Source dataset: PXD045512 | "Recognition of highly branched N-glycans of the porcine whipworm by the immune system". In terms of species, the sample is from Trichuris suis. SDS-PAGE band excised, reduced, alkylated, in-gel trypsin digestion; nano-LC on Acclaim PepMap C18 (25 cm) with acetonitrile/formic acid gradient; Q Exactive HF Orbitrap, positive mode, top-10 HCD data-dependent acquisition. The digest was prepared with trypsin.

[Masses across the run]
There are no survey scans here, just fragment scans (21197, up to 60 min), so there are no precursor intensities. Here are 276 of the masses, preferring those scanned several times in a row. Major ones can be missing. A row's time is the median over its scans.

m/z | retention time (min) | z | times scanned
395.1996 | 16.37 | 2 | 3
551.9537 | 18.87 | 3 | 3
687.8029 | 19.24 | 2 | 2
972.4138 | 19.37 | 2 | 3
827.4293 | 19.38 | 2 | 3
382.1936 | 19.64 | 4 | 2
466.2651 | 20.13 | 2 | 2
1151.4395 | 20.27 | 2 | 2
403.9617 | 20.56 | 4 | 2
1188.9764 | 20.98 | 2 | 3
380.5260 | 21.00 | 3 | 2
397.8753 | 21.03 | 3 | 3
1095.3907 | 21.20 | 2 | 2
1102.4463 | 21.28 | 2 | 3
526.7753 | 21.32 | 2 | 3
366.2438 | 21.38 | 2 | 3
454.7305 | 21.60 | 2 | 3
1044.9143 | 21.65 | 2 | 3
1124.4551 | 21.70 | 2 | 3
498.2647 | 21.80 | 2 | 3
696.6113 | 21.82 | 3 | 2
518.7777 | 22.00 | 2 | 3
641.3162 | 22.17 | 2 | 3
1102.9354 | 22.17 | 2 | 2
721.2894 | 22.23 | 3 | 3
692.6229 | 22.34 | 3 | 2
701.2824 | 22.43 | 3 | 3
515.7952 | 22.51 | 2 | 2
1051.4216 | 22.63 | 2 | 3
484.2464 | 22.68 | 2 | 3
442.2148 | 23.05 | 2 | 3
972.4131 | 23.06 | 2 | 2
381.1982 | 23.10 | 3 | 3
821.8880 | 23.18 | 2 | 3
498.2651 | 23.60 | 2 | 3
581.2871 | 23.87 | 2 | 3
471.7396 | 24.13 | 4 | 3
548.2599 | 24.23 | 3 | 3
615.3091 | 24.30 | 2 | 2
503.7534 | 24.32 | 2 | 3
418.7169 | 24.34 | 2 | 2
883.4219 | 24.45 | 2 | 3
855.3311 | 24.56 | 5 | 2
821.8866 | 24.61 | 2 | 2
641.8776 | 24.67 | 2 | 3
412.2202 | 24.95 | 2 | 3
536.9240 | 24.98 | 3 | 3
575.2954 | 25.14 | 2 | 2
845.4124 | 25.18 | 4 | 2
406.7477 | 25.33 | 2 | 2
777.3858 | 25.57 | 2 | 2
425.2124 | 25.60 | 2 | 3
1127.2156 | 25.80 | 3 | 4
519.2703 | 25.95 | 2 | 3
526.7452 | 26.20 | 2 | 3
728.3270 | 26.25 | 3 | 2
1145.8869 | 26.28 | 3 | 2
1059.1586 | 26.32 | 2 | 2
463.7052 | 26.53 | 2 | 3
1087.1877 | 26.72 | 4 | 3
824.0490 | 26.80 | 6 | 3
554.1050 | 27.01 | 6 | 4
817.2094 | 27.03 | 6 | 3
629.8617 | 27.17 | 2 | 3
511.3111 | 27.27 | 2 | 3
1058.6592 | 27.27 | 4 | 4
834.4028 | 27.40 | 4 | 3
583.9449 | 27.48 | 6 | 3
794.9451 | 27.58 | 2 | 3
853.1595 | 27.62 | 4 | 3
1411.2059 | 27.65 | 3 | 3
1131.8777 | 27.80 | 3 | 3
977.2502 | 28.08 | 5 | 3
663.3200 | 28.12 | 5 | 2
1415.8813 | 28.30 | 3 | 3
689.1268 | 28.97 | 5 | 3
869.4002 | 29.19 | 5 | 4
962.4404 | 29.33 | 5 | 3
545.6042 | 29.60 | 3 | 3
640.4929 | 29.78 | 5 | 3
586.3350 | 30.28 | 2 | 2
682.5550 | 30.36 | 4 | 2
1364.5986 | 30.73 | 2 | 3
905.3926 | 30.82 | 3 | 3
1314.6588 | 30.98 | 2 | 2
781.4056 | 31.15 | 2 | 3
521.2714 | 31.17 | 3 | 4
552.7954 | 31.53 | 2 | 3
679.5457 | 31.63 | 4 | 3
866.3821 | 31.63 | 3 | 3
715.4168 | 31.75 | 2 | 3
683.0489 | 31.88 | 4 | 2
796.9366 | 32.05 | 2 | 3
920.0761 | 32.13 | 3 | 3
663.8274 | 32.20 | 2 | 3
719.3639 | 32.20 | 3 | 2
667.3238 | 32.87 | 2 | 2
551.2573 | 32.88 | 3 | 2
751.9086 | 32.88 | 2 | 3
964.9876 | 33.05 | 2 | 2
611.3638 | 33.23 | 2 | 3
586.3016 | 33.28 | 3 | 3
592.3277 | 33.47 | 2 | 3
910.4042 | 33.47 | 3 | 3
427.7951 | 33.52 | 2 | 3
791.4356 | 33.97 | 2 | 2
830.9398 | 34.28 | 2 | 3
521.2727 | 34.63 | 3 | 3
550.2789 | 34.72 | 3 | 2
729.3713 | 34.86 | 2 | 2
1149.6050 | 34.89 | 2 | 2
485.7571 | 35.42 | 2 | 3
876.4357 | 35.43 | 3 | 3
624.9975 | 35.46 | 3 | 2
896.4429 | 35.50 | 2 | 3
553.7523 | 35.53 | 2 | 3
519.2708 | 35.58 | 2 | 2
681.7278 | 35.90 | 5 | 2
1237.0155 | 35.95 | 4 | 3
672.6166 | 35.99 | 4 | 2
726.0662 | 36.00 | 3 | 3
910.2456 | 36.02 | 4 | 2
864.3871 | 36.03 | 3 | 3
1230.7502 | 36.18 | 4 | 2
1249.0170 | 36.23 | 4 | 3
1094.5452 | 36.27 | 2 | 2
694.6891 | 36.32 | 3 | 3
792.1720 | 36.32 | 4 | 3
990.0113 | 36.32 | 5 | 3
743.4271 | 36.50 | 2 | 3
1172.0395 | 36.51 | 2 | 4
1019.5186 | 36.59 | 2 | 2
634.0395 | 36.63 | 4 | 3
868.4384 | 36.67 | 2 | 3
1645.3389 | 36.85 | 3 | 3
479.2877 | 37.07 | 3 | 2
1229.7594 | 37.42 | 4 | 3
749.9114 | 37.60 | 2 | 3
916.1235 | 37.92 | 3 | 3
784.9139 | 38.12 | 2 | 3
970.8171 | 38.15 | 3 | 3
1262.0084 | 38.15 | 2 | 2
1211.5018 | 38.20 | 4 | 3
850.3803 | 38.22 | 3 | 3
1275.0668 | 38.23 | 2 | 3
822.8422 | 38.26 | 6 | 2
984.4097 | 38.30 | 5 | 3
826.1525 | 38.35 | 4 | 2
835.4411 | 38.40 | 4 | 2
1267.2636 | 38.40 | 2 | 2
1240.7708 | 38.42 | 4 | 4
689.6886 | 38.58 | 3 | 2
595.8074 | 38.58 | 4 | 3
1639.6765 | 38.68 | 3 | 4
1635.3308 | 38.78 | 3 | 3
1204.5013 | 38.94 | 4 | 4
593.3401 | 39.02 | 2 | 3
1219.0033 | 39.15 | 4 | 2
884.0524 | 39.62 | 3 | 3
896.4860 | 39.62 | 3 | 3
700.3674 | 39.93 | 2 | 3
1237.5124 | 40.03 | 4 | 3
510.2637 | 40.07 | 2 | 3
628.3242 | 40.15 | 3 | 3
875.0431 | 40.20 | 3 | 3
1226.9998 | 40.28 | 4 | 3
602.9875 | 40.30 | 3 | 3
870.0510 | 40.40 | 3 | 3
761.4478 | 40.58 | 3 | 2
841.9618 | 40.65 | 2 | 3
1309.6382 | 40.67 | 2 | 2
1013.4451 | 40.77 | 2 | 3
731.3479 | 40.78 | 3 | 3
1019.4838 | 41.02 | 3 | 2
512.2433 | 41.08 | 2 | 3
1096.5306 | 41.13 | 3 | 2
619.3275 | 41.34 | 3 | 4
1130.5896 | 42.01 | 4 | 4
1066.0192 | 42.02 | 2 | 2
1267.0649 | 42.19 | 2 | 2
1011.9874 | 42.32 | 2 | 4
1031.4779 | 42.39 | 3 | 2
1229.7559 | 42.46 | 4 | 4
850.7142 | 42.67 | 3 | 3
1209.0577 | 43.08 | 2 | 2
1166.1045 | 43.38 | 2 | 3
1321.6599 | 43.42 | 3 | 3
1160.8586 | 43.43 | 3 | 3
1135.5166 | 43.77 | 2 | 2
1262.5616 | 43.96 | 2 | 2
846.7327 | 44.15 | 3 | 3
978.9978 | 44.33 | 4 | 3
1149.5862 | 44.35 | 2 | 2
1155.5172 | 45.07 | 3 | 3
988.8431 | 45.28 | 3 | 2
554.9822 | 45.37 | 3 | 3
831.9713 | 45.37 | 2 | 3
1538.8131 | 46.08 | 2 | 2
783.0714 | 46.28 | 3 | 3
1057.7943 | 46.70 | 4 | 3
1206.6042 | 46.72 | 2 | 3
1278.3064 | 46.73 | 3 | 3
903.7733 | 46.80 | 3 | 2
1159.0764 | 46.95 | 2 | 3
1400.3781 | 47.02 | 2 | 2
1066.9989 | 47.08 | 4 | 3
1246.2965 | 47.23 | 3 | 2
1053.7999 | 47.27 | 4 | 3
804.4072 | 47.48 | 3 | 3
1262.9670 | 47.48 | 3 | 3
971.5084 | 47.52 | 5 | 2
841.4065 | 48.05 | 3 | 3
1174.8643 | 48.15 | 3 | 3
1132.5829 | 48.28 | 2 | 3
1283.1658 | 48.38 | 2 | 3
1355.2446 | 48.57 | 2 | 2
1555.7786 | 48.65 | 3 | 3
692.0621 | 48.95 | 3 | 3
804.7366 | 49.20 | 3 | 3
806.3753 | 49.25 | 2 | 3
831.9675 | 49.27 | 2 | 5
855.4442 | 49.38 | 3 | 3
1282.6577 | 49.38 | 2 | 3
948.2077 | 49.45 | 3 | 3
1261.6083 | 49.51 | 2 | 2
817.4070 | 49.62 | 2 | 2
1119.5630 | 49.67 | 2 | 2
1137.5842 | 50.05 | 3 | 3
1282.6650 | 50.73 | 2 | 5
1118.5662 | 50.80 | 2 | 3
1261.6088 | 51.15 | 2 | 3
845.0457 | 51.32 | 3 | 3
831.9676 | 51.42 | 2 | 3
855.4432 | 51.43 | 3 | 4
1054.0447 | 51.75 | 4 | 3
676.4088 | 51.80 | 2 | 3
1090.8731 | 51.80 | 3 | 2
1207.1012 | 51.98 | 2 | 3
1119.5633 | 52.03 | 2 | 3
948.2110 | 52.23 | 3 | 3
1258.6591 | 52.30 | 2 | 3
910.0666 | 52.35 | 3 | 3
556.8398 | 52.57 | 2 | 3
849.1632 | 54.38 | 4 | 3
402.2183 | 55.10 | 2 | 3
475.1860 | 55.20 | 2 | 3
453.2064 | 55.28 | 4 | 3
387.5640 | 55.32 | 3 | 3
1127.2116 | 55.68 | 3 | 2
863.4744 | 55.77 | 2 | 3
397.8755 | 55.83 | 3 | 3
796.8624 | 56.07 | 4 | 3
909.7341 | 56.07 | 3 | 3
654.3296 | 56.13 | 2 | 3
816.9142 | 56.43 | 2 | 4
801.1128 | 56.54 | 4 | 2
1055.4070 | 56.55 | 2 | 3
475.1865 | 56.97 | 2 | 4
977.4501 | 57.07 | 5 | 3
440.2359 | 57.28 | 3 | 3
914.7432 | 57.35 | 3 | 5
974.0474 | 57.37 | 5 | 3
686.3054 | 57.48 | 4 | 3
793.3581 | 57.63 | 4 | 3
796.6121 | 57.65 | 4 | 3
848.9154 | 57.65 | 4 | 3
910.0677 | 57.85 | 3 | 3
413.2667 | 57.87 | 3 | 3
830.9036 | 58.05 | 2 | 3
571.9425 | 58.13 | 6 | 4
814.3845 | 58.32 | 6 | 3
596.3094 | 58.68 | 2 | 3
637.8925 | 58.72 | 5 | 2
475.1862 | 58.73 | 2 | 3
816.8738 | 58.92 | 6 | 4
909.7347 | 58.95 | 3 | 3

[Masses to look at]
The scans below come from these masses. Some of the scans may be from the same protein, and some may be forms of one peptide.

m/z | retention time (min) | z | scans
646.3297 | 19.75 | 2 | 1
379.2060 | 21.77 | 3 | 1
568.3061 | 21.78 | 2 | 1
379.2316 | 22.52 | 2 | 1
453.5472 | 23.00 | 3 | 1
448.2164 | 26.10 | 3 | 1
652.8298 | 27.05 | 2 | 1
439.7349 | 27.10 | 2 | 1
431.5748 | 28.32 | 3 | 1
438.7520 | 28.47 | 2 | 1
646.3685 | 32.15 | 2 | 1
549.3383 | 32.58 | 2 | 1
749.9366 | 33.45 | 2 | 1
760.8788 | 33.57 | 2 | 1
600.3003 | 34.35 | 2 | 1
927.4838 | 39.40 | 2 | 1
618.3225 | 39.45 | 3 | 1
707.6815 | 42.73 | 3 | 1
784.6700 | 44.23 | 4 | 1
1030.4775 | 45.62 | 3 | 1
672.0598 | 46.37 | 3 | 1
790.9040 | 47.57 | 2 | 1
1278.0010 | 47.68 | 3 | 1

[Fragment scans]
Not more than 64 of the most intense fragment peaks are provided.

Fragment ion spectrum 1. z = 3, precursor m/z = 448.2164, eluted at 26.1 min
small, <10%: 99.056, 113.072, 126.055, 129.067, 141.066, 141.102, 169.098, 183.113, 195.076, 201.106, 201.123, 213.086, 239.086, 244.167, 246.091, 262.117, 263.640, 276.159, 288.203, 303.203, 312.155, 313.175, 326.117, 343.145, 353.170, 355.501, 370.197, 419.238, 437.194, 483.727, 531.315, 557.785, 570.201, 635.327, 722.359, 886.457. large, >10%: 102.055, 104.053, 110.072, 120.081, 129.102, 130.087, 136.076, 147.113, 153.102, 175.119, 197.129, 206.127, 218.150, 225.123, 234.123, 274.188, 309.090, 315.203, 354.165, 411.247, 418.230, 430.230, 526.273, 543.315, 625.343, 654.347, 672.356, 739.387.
Fragment annotation:
- 175.119: y1+
- 274.188: y2+
- 411.247: y3+
- 206.127: y3++
- 526.273: y4+
- 263.640: y4++
- 625.343: y5+
- 313.175: y5++
- 739.387: y6+
- 370.197: y6++
- 886.457: y7+
- 343.145: b3+
- 722.359: y6-NH3+
- 195.076: b2-NH3+
- 326.117: b3-NH3+
- 104.053: imm(M)
- 110.072: imm(H)
- 120.081: imm(F)
Putative IDs:
  NPMNFNVDHVR: 0.99

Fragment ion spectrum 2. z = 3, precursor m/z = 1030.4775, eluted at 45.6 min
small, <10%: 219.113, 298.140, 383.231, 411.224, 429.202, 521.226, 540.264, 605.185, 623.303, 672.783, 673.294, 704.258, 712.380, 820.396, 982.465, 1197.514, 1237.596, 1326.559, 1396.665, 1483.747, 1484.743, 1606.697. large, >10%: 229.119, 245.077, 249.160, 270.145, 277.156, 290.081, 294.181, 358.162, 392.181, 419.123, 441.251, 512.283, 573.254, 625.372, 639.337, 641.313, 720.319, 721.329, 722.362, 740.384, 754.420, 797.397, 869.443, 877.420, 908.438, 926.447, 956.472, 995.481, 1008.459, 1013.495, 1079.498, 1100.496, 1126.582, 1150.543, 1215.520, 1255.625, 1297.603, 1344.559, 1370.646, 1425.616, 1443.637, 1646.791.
Fragment annotation:
- 294.181: y2+
- 441.251: y3+
- 512.283: y4+
- 625.372: y5+
- 754.420: y6+
- 869.443: y7+
- 956.472: y8+
- 1013.495: y9+
- 1126.582: y10+
- 1255.625: y11+
- 1370.646: y12+
- 1483.747: y13+
- 1646.791: y14+
- 995.481: y17++
- 270.145: b3+
- 383.231: b4+
- 641.313: b6+
- 740.384: b7+
- 797.397: b8+
- 926.447: b9+
- 1100.496: b10+
- 1215.520: b11+
- 1344.559: b12+
- 1443.637: b13+
- 1606.697: b14+
- 277.156: y2-NH3+
- 1237.596: y11-H2O+
- 623.303: b6-H2O+
- 722.362: b7-H2O+
- 908.438: b9-H2O+
- 1197.514: b11-H2O+
- 1326.559: b12-H2O+
- 1425.616: b13-H2O+
- 219.113: int(AF)
- 229.119: int(EV)
- 245.077: int(DE)
- 290.081: int(C[+71.0371]D)
- 358.162: int(EEV)
- 392.181: int(EVY)
- 411.224: int(PAIE)
- 419.123: int(EC[+71.0371]D)
- 521.226: int(YIDE)
- 540.264: int(PAIEE)
- 639.337: int(PAIEEV)
- 1484.743: y13+ M+1
Putative IDs:
  TPAIEEVGEC[+71.0371]DEVYIDEIGSDELAFFK: 0.90

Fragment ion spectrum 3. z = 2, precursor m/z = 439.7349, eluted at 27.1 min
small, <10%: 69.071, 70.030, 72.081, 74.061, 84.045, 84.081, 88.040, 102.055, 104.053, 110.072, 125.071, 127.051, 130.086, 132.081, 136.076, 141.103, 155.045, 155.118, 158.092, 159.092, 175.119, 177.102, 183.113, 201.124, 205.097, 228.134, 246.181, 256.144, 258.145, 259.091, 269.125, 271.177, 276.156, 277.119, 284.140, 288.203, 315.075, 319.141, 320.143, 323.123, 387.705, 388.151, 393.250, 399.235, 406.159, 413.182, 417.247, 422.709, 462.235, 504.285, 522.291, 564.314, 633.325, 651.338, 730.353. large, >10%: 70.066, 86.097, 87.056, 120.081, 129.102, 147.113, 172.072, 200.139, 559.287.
Fragment annotation:
- 147.113: y1+
- 246.181: y2+
- 393.250: y3+
- 522.291: y4+
- 651.338: y5+
- 228.134: b2+
- 129.102: y1-H2O+
- 130.086: y1-NH3+
- 504.285: y4-H2O+
- 633.325: y5-H2O+
- 87.056: a1+
- 200.139: a2+
- 259.091: int(EE)
- 277.119: int(EF)
- 388.151: int(EEF-H2O)
- 406.159: int(EEF)
- 72.081: imm(V)
- 84.045: imm(E-H2O)
- 84.081: imm(K-NH3)
- 86.097: imm(L/I)
- 102.055: imm(E)
- 120.081: imm(F)
Putative IDs:
  NIEEFVK: 0.80
Likely interfering peptide: FGNPWEK/2 at m/z 439.21, with b2+ 205.097, y2+ 276.156, b3+ 319.141, y3+ 462.235, y4+ 559.287, y6+ 730.353

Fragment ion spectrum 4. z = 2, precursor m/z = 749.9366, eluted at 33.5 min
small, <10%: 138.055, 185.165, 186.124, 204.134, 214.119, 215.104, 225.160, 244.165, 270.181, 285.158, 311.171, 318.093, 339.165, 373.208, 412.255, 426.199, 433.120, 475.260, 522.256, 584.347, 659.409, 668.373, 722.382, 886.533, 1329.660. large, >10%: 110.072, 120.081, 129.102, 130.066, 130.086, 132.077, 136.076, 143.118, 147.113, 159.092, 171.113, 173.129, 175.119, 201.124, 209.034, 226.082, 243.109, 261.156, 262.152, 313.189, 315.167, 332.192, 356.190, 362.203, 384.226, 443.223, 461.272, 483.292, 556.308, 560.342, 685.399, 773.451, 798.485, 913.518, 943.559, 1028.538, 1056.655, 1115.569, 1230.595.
Fragment annotation:
- 147.113: y1+
- 204.134: y2+
- 261.156: y3+
- 362.203: y4+
- 461.272: y5+
- 560.342: y6+
- 659.409: y7+
- 773.451: y8+
- 886.533: y9+
- 943.559: y10+
- 201.124: b2+
- 315.167: b3+
- 443.223: b4+
- 556.308: b5+
- 129.102: y1-H2O+
- 130.086: y1-NH3+
- 186.124: y2-H2O+
- 426.199: b4-NH3+
- 173.129: a2+
- 285.158: int(GIN)
- 313.189: int(NVV)
- 356.190: int(LNQ)
- 384.226: int(GINV)
- 412.255: int(QLGI)
Putative IDs:
  SLNQLGINVVVTGGK: 0.99

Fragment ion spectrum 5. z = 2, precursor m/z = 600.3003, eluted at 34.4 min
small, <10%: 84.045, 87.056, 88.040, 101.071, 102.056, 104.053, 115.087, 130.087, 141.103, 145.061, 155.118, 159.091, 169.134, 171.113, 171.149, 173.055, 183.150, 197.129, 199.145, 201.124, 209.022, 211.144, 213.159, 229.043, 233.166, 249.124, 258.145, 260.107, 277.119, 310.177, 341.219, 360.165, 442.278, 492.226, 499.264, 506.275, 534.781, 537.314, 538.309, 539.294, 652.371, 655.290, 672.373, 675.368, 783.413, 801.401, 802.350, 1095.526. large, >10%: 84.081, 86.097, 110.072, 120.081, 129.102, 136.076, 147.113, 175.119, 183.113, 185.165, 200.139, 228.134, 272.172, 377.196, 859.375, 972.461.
Fragment annotation:
- 175.119: y1+
- 377.196: y3+
- 492.226: y4+
- 655.290: y5+
- 802.350: y6+
- 859.375: y7+
- 972.461: y8+
- 228.134: b2+
- 341.219: b3+
- 360.165: y3-NH3+
- 87.056: a1+
- 200.139: a2+
- 171.113: int(IG)
- 86.097: imm(L/I)
- 88.040: imm(D)
- 104.053: imm(M)
- 120.081: imm(F)
- 136.076: imm(Y)
Putative IDs:
  NIIGFYDMAR: 0.99

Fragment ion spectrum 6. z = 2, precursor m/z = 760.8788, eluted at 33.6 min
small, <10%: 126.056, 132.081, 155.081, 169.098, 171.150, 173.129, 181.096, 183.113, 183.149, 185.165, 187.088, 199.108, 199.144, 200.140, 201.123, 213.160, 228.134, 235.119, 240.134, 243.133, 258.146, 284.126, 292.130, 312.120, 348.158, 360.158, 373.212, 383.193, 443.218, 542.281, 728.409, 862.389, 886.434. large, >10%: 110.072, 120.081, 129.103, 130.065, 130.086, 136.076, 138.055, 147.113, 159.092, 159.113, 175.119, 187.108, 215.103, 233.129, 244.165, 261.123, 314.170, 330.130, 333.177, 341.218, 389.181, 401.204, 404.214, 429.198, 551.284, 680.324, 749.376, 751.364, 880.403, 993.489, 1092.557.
Fragment annotation:
- 147.113: y1+
- 333.177: y3+
- 404.214: y4+
- 551.284: y5+
- 680.324: y6+
- 751.364: y7+
- 880.403: y8+
- 993.489: y9+
- 1092.557: y10+
- 215.103: b2+
- 330.130: b3+
- 429.198: b4+
- 129.103: y1-H2O+
- 130.086: y1-NH3+
- 258.146: y2-H2O+
- 862.389: y8-H2O+
- 312.120: b3-H2O+
- 187.108: a2+
- 401.204: a4+
- 171.150: int(VV-CO)
- 185.165: int(VL-CO)
- 199.144: int(VV)
- 213.160: int(VL)
- 243.133: int(LE)
- 314.170: int(DVV)
- 348.158: int(AEF)
- 120.081: imm(F)
Putative IDs:
  VDDVVLEAEFAGEK: 0.99

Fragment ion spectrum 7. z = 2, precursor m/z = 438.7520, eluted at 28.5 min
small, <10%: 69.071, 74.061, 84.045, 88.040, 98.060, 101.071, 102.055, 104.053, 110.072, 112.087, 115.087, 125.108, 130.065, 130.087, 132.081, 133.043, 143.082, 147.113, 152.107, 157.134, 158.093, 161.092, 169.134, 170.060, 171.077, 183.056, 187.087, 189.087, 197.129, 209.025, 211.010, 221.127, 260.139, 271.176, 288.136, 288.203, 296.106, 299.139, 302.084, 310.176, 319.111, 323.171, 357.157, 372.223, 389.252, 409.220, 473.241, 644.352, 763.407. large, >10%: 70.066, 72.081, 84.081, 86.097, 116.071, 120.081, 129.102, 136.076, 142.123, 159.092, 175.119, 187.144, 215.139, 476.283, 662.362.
Fragment annotation:
- 175.119: y1+
- 288.203: y2+
- 389.252: y3+
- 476.283: y4+
- 662.362: y5+
- 763.407: y6+
- 215.139: b2+
- 158.093: y1-NH3+
- 271.176: y2-NH3+
- 372.223: y3-NH3+
- 644.352: y5-H2O+
- 323.171: y5-NH3++
- 197.129: b2-H2O+
- 187.144: a2+
- 161.092: int(ST-CO)
- 171.077: int(ST-H2O)
- 189.087: int(ST)
- 260.139: int(TW-CO)
- 288.136: int(TW)
- 74.061: imm(T)
- 86.097: imm(L/I)
- 112.087: imm(R-NH3)
- 159.092: imm(W)
Putative IDs:
  ITWSTIR: 0.98

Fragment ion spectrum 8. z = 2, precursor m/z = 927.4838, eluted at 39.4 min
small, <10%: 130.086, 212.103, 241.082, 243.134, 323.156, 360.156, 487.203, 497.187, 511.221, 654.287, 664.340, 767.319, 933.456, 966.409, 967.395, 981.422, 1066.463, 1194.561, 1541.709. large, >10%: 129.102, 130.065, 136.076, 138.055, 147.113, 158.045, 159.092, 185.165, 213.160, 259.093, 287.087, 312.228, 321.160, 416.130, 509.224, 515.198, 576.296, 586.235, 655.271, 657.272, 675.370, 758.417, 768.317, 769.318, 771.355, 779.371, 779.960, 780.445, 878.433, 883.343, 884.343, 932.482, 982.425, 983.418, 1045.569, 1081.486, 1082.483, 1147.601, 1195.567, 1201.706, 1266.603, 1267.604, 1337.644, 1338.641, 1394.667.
Fragment annotation:
- 147.113: y1+
- 576.296: y5+
- 675.370: y6+
- 1147.601: y10+
- 1394.667: y12+
- 1541.709: y13+
- 771.355: y13++
- 213.160: b2+
- 312.228: b3+
- 129.102: y1-H2O+
- 130.086: y1-NH3+
- 932.482: b8-H2O+
- 185.165: a2+
Putative IDs:
  IVVFSC[+57.0215]PFDIVQAETK picked at isotope +1: 0.80

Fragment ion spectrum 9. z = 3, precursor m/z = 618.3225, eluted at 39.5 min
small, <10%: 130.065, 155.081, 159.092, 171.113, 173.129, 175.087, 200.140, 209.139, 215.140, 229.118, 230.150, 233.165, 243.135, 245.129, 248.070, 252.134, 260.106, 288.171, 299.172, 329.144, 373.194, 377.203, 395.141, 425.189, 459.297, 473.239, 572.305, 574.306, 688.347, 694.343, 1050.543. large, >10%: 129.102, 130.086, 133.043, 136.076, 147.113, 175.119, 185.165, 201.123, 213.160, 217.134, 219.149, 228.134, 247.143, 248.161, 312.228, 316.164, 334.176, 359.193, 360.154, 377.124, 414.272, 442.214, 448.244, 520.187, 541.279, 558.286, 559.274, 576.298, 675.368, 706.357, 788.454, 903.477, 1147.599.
Fragment annotation:
- 147.113: y1+
- 248.161: y2+
- 377.203: y3+
- 448.244: y4+
- 576.298: y5+
- 675.368: y6+
- 788.454: y7+
- 903.477: y8+
- 1050.543: y9+
- 1147.599: y10+
- 574.306: y10++
- 213.160: b2+
- 312.228: b3+
- 459.297: b4+
- 706.357: b6+
- 129.102: y1-H2O+
- 130.086: y1-NH3+
- 230.150: y2-H2O+
- 359.193: y3-H2O+
- 558.286: y5-H2O+
- 559.274: y5-NH3+
- 688.347: b6-H2O+
- 185.165: a2+
- 200.140: int(VQ-CO)
- 201.123: int(DI-CO)
- 217.134: int(PF-CO)
- 219.149: int(VF-CO)
- 228.134: int(VQ)
- 229.118: int(DI)
- 245.129: int(PF)
- 247.143: int(VF)
- 248.070: int(SC[+57.0215])
- 299.172: int(VQA)
- 316.164: int(VFS-H2O)
- 329.144: int(QAE)
- 334.176: int(VFS)
- 360.154: int(PFD)
- 395.141: int(FSC[+57.0215])
- 473.239: int(PFDI)
- 520.187: int(C[+57.0215]PFD)
- 572.305: int(PFDIV)
- 133.043: imm(C(cam))
Putative IDs:
  IVVFSC[+57.0215]PFDIVQAETK: 0.99

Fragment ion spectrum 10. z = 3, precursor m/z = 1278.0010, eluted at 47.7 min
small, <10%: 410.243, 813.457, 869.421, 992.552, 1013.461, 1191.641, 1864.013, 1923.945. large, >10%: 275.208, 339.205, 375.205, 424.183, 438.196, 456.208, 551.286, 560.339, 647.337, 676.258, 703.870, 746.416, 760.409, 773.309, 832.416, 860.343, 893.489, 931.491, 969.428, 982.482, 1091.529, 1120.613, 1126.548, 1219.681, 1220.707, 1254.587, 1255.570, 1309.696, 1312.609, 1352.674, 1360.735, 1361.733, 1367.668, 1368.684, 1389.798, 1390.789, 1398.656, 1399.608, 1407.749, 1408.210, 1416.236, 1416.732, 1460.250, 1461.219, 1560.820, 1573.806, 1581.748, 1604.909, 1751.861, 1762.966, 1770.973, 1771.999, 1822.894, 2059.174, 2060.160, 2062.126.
Fragment annotation: -
Putative IDs: unidentified

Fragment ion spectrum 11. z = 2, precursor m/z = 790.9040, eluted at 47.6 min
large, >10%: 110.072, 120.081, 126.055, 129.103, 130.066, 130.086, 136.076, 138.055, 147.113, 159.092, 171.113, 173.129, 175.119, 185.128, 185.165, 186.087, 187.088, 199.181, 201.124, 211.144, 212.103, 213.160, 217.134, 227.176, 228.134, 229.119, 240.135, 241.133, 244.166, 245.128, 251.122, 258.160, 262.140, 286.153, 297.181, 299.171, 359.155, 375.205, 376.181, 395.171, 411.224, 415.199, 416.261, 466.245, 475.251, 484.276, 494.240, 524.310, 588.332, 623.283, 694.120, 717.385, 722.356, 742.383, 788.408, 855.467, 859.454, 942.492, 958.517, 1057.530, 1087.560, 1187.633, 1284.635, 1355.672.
Fragment annotation:
- 147.113: y1+
- 262.140: y2+
- 376.181: y3+
- 475.251: y4+
- 588.332: y5+
- 717.385: y6+
- 788.408: y7+
- 859.454: y8+
- 958.517: y9+
- 1087.560: y10+
- 395.171: b3+
- 494.240: b4+
- 623.283: b5+
- 722.356: b6+
- 129.103: y1-H2O+
- 130.086: y1-NH3+
- 359.155: y3-NH3+
- 1355.672: y12-NH3+
- 466.245: a4+
- 415.199: int(WVE)
- 159.092: imm(W)
Putative IDs:
  [-17.0265]-QPWVEVAAELVNDK: 0.99

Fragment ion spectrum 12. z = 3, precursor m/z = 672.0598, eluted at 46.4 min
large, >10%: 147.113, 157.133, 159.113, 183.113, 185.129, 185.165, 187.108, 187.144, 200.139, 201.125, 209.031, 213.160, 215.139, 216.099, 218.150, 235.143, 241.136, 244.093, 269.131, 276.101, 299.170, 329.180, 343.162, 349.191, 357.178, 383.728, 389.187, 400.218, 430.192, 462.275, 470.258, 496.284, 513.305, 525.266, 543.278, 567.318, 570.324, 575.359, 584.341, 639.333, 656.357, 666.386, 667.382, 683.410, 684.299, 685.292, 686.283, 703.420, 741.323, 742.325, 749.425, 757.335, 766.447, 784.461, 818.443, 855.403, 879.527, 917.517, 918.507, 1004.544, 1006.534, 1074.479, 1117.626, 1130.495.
Fragment annotation:
- 147.113: y1+
- 218.150: y2+
- 349.191: y3+
- 462.275: y4+
- 575.359: y5+
- 703.420: y6+
- 818.443: y7+
- 917.517: y8+
- 1004.544: y9+
- 1117.626: y10+
- 666.386: y12++
- 185.129: b2+
- 400.218: b4+
- 513.305: b5+
- 584.341: b6+
- 683.410: b7+
- 784.461: b8+
- 200.139: y2-H2O+
- 201.125: y2-NH3+
- 496.284: b5-NH3+
- 567.318: b6-NH3+
- 766.447: b8-H2O+
- 879.527: b9-H2O+
- 157.133: a2+
- 159.113: int(SV-CO)
- 187.108: int(SV)
- 187.144: int(TL-CO)
- 215.139: int(TL)
- 216.099: int(TN)
- 244.093: int(DQ)
- 299.170: int(NLA)
- 329.180: int(TNL)
- 343.162: int(VDQ)
- 357.178: int(DQI)
- 430.192: int(SVDQ)
- 470.258: int(DQII)
Putative IDs:
  LATNLAVTLLSVDQIIMAK: 0.99

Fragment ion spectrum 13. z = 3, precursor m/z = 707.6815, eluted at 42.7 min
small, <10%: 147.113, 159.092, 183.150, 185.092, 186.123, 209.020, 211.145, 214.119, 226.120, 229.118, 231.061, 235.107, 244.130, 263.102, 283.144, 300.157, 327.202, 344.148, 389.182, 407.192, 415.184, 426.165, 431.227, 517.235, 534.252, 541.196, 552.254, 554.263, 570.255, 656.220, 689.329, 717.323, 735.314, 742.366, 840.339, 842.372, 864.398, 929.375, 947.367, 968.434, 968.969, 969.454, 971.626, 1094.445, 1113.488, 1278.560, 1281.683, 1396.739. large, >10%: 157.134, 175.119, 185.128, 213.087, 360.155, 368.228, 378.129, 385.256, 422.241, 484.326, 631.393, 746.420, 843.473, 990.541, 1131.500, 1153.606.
Fragment annotation:
- 175.119: y1+
- 385.256: y3+
- 484.326: y4+
- 631.393: y5+
- 746.420: y6+
- 843.473: y7+
- 422.241: y7++
- 990.541: y8+
- 1153.606: y9+
- 1396.739: y11+
- 968.969: y15++
- 185.128: b2+
- 300.157: b3+
- 415.184: b4+
- 840.339: b7+
- 968.434: b8+
- 1131.500: b9+
- 1278.560: b10+
- 368.228: y3-NH3+
- 1113.488: b9-H2O+
- 157.134: a2+
- 183.150: int(PL-CO)
- 185.092: int(PD-CO)
- 211.145: int(PL)
- 213.087: int(PD)
- 229.118: int(LD)
- 231.061: int(DD)
- 235.107: int(DF-CO)
- 244.130: int(DK)
- 263.102: int(DF)
- 344.148: int(LDD)
- 360.155: int(FPD)
- 378.129: int(DDF)
- 407.192: int(YDK)
- 426.165: int(DFY)
- 541.196: int(DDFY)
- 554.263: int(FYDK)
- 570.255: int(YDKY)
Putative IDs:
  ALDDFYDKYFPDFVPLR: 0.99

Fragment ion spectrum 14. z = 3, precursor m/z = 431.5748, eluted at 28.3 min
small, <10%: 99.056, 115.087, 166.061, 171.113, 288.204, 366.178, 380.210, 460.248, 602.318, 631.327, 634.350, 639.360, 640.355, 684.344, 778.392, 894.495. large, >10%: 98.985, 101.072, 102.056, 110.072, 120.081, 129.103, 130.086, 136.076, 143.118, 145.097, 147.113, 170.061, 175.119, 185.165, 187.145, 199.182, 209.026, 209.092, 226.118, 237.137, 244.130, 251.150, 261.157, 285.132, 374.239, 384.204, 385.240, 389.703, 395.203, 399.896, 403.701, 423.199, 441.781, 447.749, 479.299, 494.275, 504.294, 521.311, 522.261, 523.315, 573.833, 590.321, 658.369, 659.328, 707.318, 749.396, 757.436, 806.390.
Fragment annotation:
- 147.113: y1+
- 261.157: y2+
- 374.239: y3+
- 521.311: y4+
- 658.369: y5+
- 757.436: y6+
- 894.495: y7+
- 447.749: y7++
- 504.294: y8++
- 590.321: y10++
- 171.113: b2+
- 460.248: b8++
- 129.103: y1-H2O+
- 130.086: y1-NH3+
- 244.130: y2-NH3+
- 143.118: a2+
- 366.178: int(DLH)
- 384.204: int(VHF)
- 423.199: int(GDLH)
- 110.072: imm(H)
- 120.081: imm(F)
Putative IDs:
  LGDLHVHFLNK: 0.99

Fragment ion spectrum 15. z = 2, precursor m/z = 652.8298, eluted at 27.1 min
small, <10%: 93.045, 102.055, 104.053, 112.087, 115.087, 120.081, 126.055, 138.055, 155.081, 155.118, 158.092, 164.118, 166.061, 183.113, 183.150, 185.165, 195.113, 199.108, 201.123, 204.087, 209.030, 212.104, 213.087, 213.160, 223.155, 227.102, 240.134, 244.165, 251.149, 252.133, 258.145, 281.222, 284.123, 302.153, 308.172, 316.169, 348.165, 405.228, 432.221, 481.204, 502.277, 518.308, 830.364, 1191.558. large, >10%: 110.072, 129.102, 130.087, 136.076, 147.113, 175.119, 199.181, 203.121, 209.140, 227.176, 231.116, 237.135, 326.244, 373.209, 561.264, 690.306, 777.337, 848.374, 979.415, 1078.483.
Fragment annotation:
- 175.119: y1+
- 432.221: y3+
- 561.264: y4+
- 690.306: y5+
- 777.337: y6+
- 848.374: y7+
- 979.415: y8+
- 1078.483: y9+
- 1191.558: y10+
- 227.176: b2+
- 326.244: b3+
- 158.092: y1-NH3+
- 830.364: y7-H2O+
- 481.204: y8-H2O++
- 199.181: a2+
- 185.165: int(LV-CO)
- 203.121: int(VM-CO)
- 213.160: int(LV)
- 231.116: int(VM)
- 302.153: int(VMA)
- 102.055: imm(E)
- 104.053: imm(M)
- 112.087: imm(R-NH3)
Putative IDs:
  LLVMASEEQER: 0.99

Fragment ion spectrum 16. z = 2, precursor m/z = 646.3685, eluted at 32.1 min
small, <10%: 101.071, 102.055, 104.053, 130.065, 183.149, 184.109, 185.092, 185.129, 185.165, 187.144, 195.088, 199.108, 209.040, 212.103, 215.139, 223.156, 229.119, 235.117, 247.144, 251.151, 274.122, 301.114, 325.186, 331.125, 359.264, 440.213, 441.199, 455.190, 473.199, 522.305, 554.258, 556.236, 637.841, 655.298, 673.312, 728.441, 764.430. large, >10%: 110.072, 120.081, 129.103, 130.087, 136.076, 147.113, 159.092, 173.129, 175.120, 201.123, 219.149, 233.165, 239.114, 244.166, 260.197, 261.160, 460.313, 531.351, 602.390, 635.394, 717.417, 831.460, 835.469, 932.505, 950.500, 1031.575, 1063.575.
Fragment annotation:
- 147.113: y1+
- 260.197: y2+
- 359.264: y3+
- 460.313: y4+
- 531.351: y5+
- 602.390: y6+
- 717.417: y7+
- 831.460: y8+
- 932.505: y9+
- 1031.575: y10+
- 261.160: b2+
- 129.103: y1-H2O+
- 130.087: y1-NH3+
- 233.165: a2+
- 173.129: int(VT-CO)
- 201.123: int(VT)
- 219.149: int(FV-CO)
- 247.144: int(FV)
- 301.114: int(NDA)
- 331.125: int(TND)
- 120.081: imm(F)
Putative IDs:
  LFVTNDAATVLK: 0.99
Likely interfering peptide: QTLDAEIAIYR/2 at m/z 646.85, with y1+ 175.120, y4+ 522.305, y6+ 764.430, y7+ 835.469, y8+ 950.500, y9+ 1063.575

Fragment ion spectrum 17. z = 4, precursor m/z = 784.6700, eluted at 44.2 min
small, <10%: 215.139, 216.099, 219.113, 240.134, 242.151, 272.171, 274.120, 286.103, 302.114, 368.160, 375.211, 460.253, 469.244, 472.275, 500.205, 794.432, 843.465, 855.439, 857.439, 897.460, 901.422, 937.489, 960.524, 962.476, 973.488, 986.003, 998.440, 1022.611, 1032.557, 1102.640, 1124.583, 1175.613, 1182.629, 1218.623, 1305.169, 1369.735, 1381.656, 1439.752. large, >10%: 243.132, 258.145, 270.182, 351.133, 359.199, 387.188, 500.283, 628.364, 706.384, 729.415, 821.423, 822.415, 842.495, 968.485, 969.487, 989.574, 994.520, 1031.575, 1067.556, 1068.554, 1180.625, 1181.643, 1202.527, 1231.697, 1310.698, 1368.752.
Fragment annotation:
- 960.524: y8+
- 1031.575: y9+
- 1231.697: y11+
- 1368.752: y12+
- 843.465: y15++
- 937.489: y17++
- 994.520: y18++
- 1124.583: y20++
- 1218.623: y22++
- 270.182: b3+
- 628.364: b7+
- 258.145: y2-H2O+
- 986.003: y18-NH3++
Putative IDs:
  VLGASVTASTLFNGMVFAHSIATELNKVEK picked at isotope +1: 0.60
  VLGASVTASTLFN[+0.9840]GMVFAHSIATELNKVEK: 0.30
The extra dalton could be deamidation or an isotope peak.

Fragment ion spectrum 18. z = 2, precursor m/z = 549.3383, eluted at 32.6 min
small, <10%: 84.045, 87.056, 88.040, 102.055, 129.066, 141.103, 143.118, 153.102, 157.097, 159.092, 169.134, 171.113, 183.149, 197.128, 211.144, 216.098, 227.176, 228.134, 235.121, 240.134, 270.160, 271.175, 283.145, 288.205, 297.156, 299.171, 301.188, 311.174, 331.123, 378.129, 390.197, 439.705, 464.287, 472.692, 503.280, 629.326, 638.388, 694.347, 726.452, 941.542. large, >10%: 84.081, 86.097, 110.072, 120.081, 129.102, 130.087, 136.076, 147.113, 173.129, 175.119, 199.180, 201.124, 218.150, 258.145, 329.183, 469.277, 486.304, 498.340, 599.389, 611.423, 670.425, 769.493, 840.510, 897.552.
Fragment annotation:
- 175.119: y1+
- 288.205: y2+
- 486.304: y4+
- 599.389: y5+
- 670.425: y6+
- 769.493: y7+
- 897.552: y9+
- 201.124: b2+
- 258.145: b3+
- 329.183: b4+
- 271.175: y2-NH3+
- 469.277: y4-NH3+
- 240.134: b3-H2O+
- 311.174: b4-H2O+
- 173.129: a2+
- 301.188: a4+
- 129.066: int(GA)
- 143.118: int(IG-CO)
- 171.113: int(IG)
- 183.149: int(IP-CO)
- 211.144: int(IP)
- 228.134: int(GAV)
- 299.171: int(GAVA)
- 86.097: imm(L/I)
Putative IDs:
  SIGAVAIPTLR: 0.99

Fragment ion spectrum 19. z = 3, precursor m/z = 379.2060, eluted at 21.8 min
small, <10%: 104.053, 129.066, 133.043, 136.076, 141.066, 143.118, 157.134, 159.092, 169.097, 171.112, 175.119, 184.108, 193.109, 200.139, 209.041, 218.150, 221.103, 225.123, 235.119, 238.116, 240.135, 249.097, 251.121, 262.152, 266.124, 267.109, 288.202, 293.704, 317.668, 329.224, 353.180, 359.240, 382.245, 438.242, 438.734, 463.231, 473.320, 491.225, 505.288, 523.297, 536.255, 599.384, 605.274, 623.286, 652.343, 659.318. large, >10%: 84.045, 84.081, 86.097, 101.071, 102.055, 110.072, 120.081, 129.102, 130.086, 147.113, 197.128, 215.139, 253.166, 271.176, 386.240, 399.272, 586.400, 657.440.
Fragment annotation:
- 147.113: y1+
- 218.150: y2+
- 386.240: y4+
- 523.297: y5+
- 262.152: y5++
- 652.343: y6+
- 129.102: y1-H2O+
- 130.086: y1-NH3+
- 200.139: y2-H2O+
- 271.176: y3-H2O+
- 317.668: y6-H2O++
- 438.242: y8-H2O++
- 438.734: y8-NH3++
- 225.123: b2-H2O+
- 353.180: b3-H2O+
- 102.055: a1+
- 215.139: a2+
- 240.135: int(PAA)
- 84.045: imm(E-H2O)
- 84.081: imm(K-NH3)
- 86.097: imm(L/I)
- 101.071: imm(Q)
- 110.072: imm(H)
Putative IDs:
  ELQIEHPAAK: 0.90

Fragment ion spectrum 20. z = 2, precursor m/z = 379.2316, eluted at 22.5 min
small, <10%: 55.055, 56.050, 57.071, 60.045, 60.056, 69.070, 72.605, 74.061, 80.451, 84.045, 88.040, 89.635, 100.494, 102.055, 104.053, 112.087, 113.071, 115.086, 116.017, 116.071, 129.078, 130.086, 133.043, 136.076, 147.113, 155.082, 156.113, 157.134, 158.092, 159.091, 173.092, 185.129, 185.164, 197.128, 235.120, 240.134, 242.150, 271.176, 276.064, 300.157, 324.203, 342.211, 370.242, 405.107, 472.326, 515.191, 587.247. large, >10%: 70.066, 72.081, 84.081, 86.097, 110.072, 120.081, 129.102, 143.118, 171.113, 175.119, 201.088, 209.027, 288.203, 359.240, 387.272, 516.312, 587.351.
Fragment annotation:
- 175.119: y1+
- 288.203: y2+
- 387.272: y3+
- 516.312: y4+
- 587.351: y5+
- 171.113: b2+
- 242.150: b3+
- 158.092: y1-NH3+
- 271.176: y2-NH3+
- 370.242: y3-NH3+
- 143.118: a2+
- 173.092: int(AE-CO)
- 201.088: int(AE)
- 300.157: int(VAE)
- 72.081: imm(V)
- 84.045: imm(E-H2O)
- 86.097: imm(L/I)
- 102.055: imm(E)
- 112.087: imm(R-NH3)
Putative IDs:
  AVAEVIR: 0.95

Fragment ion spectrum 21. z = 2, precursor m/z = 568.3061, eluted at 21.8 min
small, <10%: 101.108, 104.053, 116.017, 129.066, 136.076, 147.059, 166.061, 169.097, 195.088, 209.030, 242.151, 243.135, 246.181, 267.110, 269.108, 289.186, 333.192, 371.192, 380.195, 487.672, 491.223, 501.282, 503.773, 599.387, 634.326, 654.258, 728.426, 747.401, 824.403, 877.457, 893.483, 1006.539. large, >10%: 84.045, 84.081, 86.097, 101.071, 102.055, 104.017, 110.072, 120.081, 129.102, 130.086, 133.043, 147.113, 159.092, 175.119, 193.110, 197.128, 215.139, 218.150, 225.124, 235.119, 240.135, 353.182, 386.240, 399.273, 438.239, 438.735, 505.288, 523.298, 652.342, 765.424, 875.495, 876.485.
The same neutral mass as scan 19, at another charge and at about the same time. The peaks in common include that scan's y1+, y2+, y4+, y5+ and y6+.
Fragment annotation:
- 147.113: y1+
- 218.150: y2+
- 289.186: y3+
- 386.240: y4+
- 523.298: y5+
- 652.342: y6+
- 765.424: y7+
- 893.483: y8+
- 243.135: b2+
- 371.192: b3+
- 129.102: y1-H2O+
- 130.086: y1-NH3+
- 634.326: y6-H2O+
- 438.239: y8-H2O++
- 438.735: y8-NH3++
- 225.124: b2-H2O+
- 353.182: b3-H2O+
- 102.055: a1+
- 215.139: a2+
- 169.097: int(PA)
- 235.119: int(HP)
- 240.135: int(PAA)
- 242.151: int(LQ)
- 267.110: int(EH)
- 380.195: int(IEH)
- 84.045: imm(E-H2O)
- 84.081: imm(K-NH3)
- 86.097: imm(L/I)
- 101.071: imm(Q)
- 101.108: imm(K)
- 110.072: imm(H)
Putative IDs:
  ELQIEHPAAK: 0.90

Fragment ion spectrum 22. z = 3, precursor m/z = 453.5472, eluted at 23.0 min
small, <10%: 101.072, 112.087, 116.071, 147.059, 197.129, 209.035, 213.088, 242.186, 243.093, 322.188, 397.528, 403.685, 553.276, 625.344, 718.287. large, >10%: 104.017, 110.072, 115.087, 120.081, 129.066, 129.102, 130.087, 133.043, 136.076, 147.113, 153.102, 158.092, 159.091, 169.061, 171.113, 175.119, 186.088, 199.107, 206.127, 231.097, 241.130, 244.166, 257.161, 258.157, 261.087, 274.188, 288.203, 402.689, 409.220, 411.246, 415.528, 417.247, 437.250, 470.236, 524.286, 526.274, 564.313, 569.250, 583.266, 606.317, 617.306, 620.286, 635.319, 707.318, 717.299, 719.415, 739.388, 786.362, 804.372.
Relative to scan 1, the neutral mass is about 15.99 Da heavier. The peaks in common include scan 1's y1+, y2+, y3+, y3++, y4+, y5+ and y6+.
Fragment annotation:
- 175.119: y1+
- 274.188: y2+
- 411.246: y3+
- 206.127: y3++
- 526.274: y4+
- 625.344: y5+
- 739.388: y6+
- 158.092: y1-NH3+
- 257.161: y2-NH3+
- 110.072: imm(H)
- 112.087: imm(R-NH3)
- 120.081: imm(F)
Putative IDs:
  NPM[+15.9949]NFNVDHVR: 0.99

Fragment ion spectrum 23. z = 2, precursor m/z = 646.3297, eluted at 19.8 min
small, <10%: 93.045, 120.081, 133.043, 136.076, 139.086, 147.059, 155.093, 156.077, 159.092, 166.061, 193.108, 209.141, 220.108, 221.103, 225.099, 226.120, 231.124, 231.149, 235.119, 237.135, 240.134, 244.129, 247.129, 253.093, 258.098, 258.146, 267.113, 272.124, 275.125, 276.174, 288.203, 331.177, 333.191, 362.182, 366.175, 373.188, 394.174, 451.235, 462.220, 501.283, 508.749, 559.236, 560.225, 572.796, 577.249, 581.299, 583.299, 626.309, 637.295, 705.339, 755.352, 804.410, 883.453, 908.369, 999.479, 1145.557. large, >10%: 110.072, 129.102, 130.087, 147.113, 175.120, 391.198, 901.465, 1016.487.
Fragment annotation:
- 147.113: y1+
- 462.220: y4+
- 577.249: y5+
- 705.339: y6+
- 804.410: y7+
- 901.465: y8+
- 451.235: y8++
- 572.796: y10++
- 276.174: b2+
- 391.198: b3+
- 1145.557: b10+
- 129.102: y1-H2O+
- 130.087: y1-NH3+
- 258.146: y2-H2O+
- 559.236: y5-H2O+
- 560.225: y5-NH3+
- 883.453: y8-H2O+
- 373.188: b3-H2O+
- 999.479: b9-NH3+
- 120.081: imm(F)
Putative IDs:
  FKDPVKDGEEK: 0.99

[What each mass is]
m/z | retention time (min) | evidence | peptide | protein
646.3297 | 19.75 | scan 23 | FKDPVKDGEEK | H(+)-transporting two-sector ATPase (A0A085NPL6)
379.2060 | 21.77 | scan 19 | ELQIEHPAAK | T-complex protein 1 subunit theta (A0A085MBW7)
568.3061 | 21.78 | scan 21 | ELQIEHPAAK | T-complex protein 1 subunit theta (A0A085MBW7)
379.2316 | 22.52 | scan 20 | AVAEVIR | T-complex protein 1 subunit theta (A0A085MBW7)
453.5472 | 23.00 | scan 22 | NPM[+15.9949]NFNVDHVR | T-complex protein 1 subunit theta (A0A085MBW7)
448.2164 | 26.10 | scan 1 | NPMNFNVDHVR | T-complex protein 1 subunit theta (A0A085MBW7)
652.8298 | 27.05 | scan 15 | LLVMASEEQER | T-complex protein 1 subunit theta (A0A085MBW7)
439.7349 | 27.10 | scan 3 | NIEEFVK (uncertain) | T-complex protein 1 subunit theta (A0A085MBW7), if the peptide is right
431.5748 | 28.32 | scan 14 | LGDLHVHFLNK | T-complex protein 1 subunit theta (A0A085MBW7)
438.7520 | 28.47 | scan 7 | ITWSTIR | H(+)-transporting two-sector ATPase (A0A085NPL6)
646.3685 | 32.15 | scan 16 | LFVTNDAATVLK | T-complex protein 1 subunit theta (A0A085MBW7)
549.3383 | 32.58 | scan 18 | SIGAVAIPTLR | T-complex protein 1 subunit theta (A0A085MBW7)
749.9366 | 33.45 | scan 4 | SLNQLGINVVVTGGK | T-complex protein 1 subunit theta (A0A085MBW7)
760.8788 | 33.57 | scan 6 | VDDVVLEAEFAGEK | H(+)-transporting two-sector ATPase (A0A085NPL6)
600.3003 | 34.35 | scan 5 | NIIGFYDMAR | H(+)-transporting two-sector ATPase (A0A085NPL6)
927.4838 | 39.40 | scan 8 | IVVFSC[+57.0215]PFDIVQAETK picked at isotope +1 (uncertain) | T-complex protein 1 subunit theta (A0A085MBW7), if the peptide is right
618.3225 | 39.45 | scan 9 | IVVFSC[+57.0215]PFDIVQAETK | T-complex protein 1 subunit theta (A0A085MBW7)
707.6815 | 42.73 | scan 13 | ALDDFYDKYFPDFVPLR | H(+)-transporting two-sector ATPase (A0A085NPL6)
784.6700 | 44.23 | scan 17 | VLGASVTASTLFNGMVFAHSIATELNKVEK picked at isotope +1 (uncertain) | T-complex protein 1 subunit theta (A0A085MBW7)
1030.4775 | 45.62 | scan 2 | TPAIEEVGEC[+71.0371]DEVYIDEIGSDELAFFK | T-complex protein 1 subunit theta (A0A085MBW7)
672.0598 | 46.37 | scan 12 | LATNLAVTLLSVDQIIMAK | a variant or close relative of T-complex protein 1 subunit theta (A0A085MBW7)
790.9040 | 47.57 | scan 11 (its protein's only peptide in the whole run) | [-17.0265]-QPWVEVAAELVNDK | histidine--tRNA ligase (A0A085NEY2) (rests on one peptide)
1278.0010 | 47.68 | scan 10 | unknown | -

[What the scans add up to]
- Scans 1, 2, 4, 9, 12, 14, 15, 16, 17, 18, 19, 20, 21 and 22: 12 peptides of T-complex protein 1 subunit theta (M513_04413, A0A085MBW7) or of its close relatives. Scans 3 and 8 may belong here too.
- Scans 5, 6, 7, 13 and 23: 5 peptides of H(+)-transporting two-sector ATPase (M513_07106, A0A085NPL6). These scans cover residues 189-202, 462-478, 545-554, 567-573 and 588-598 of its 619 residues.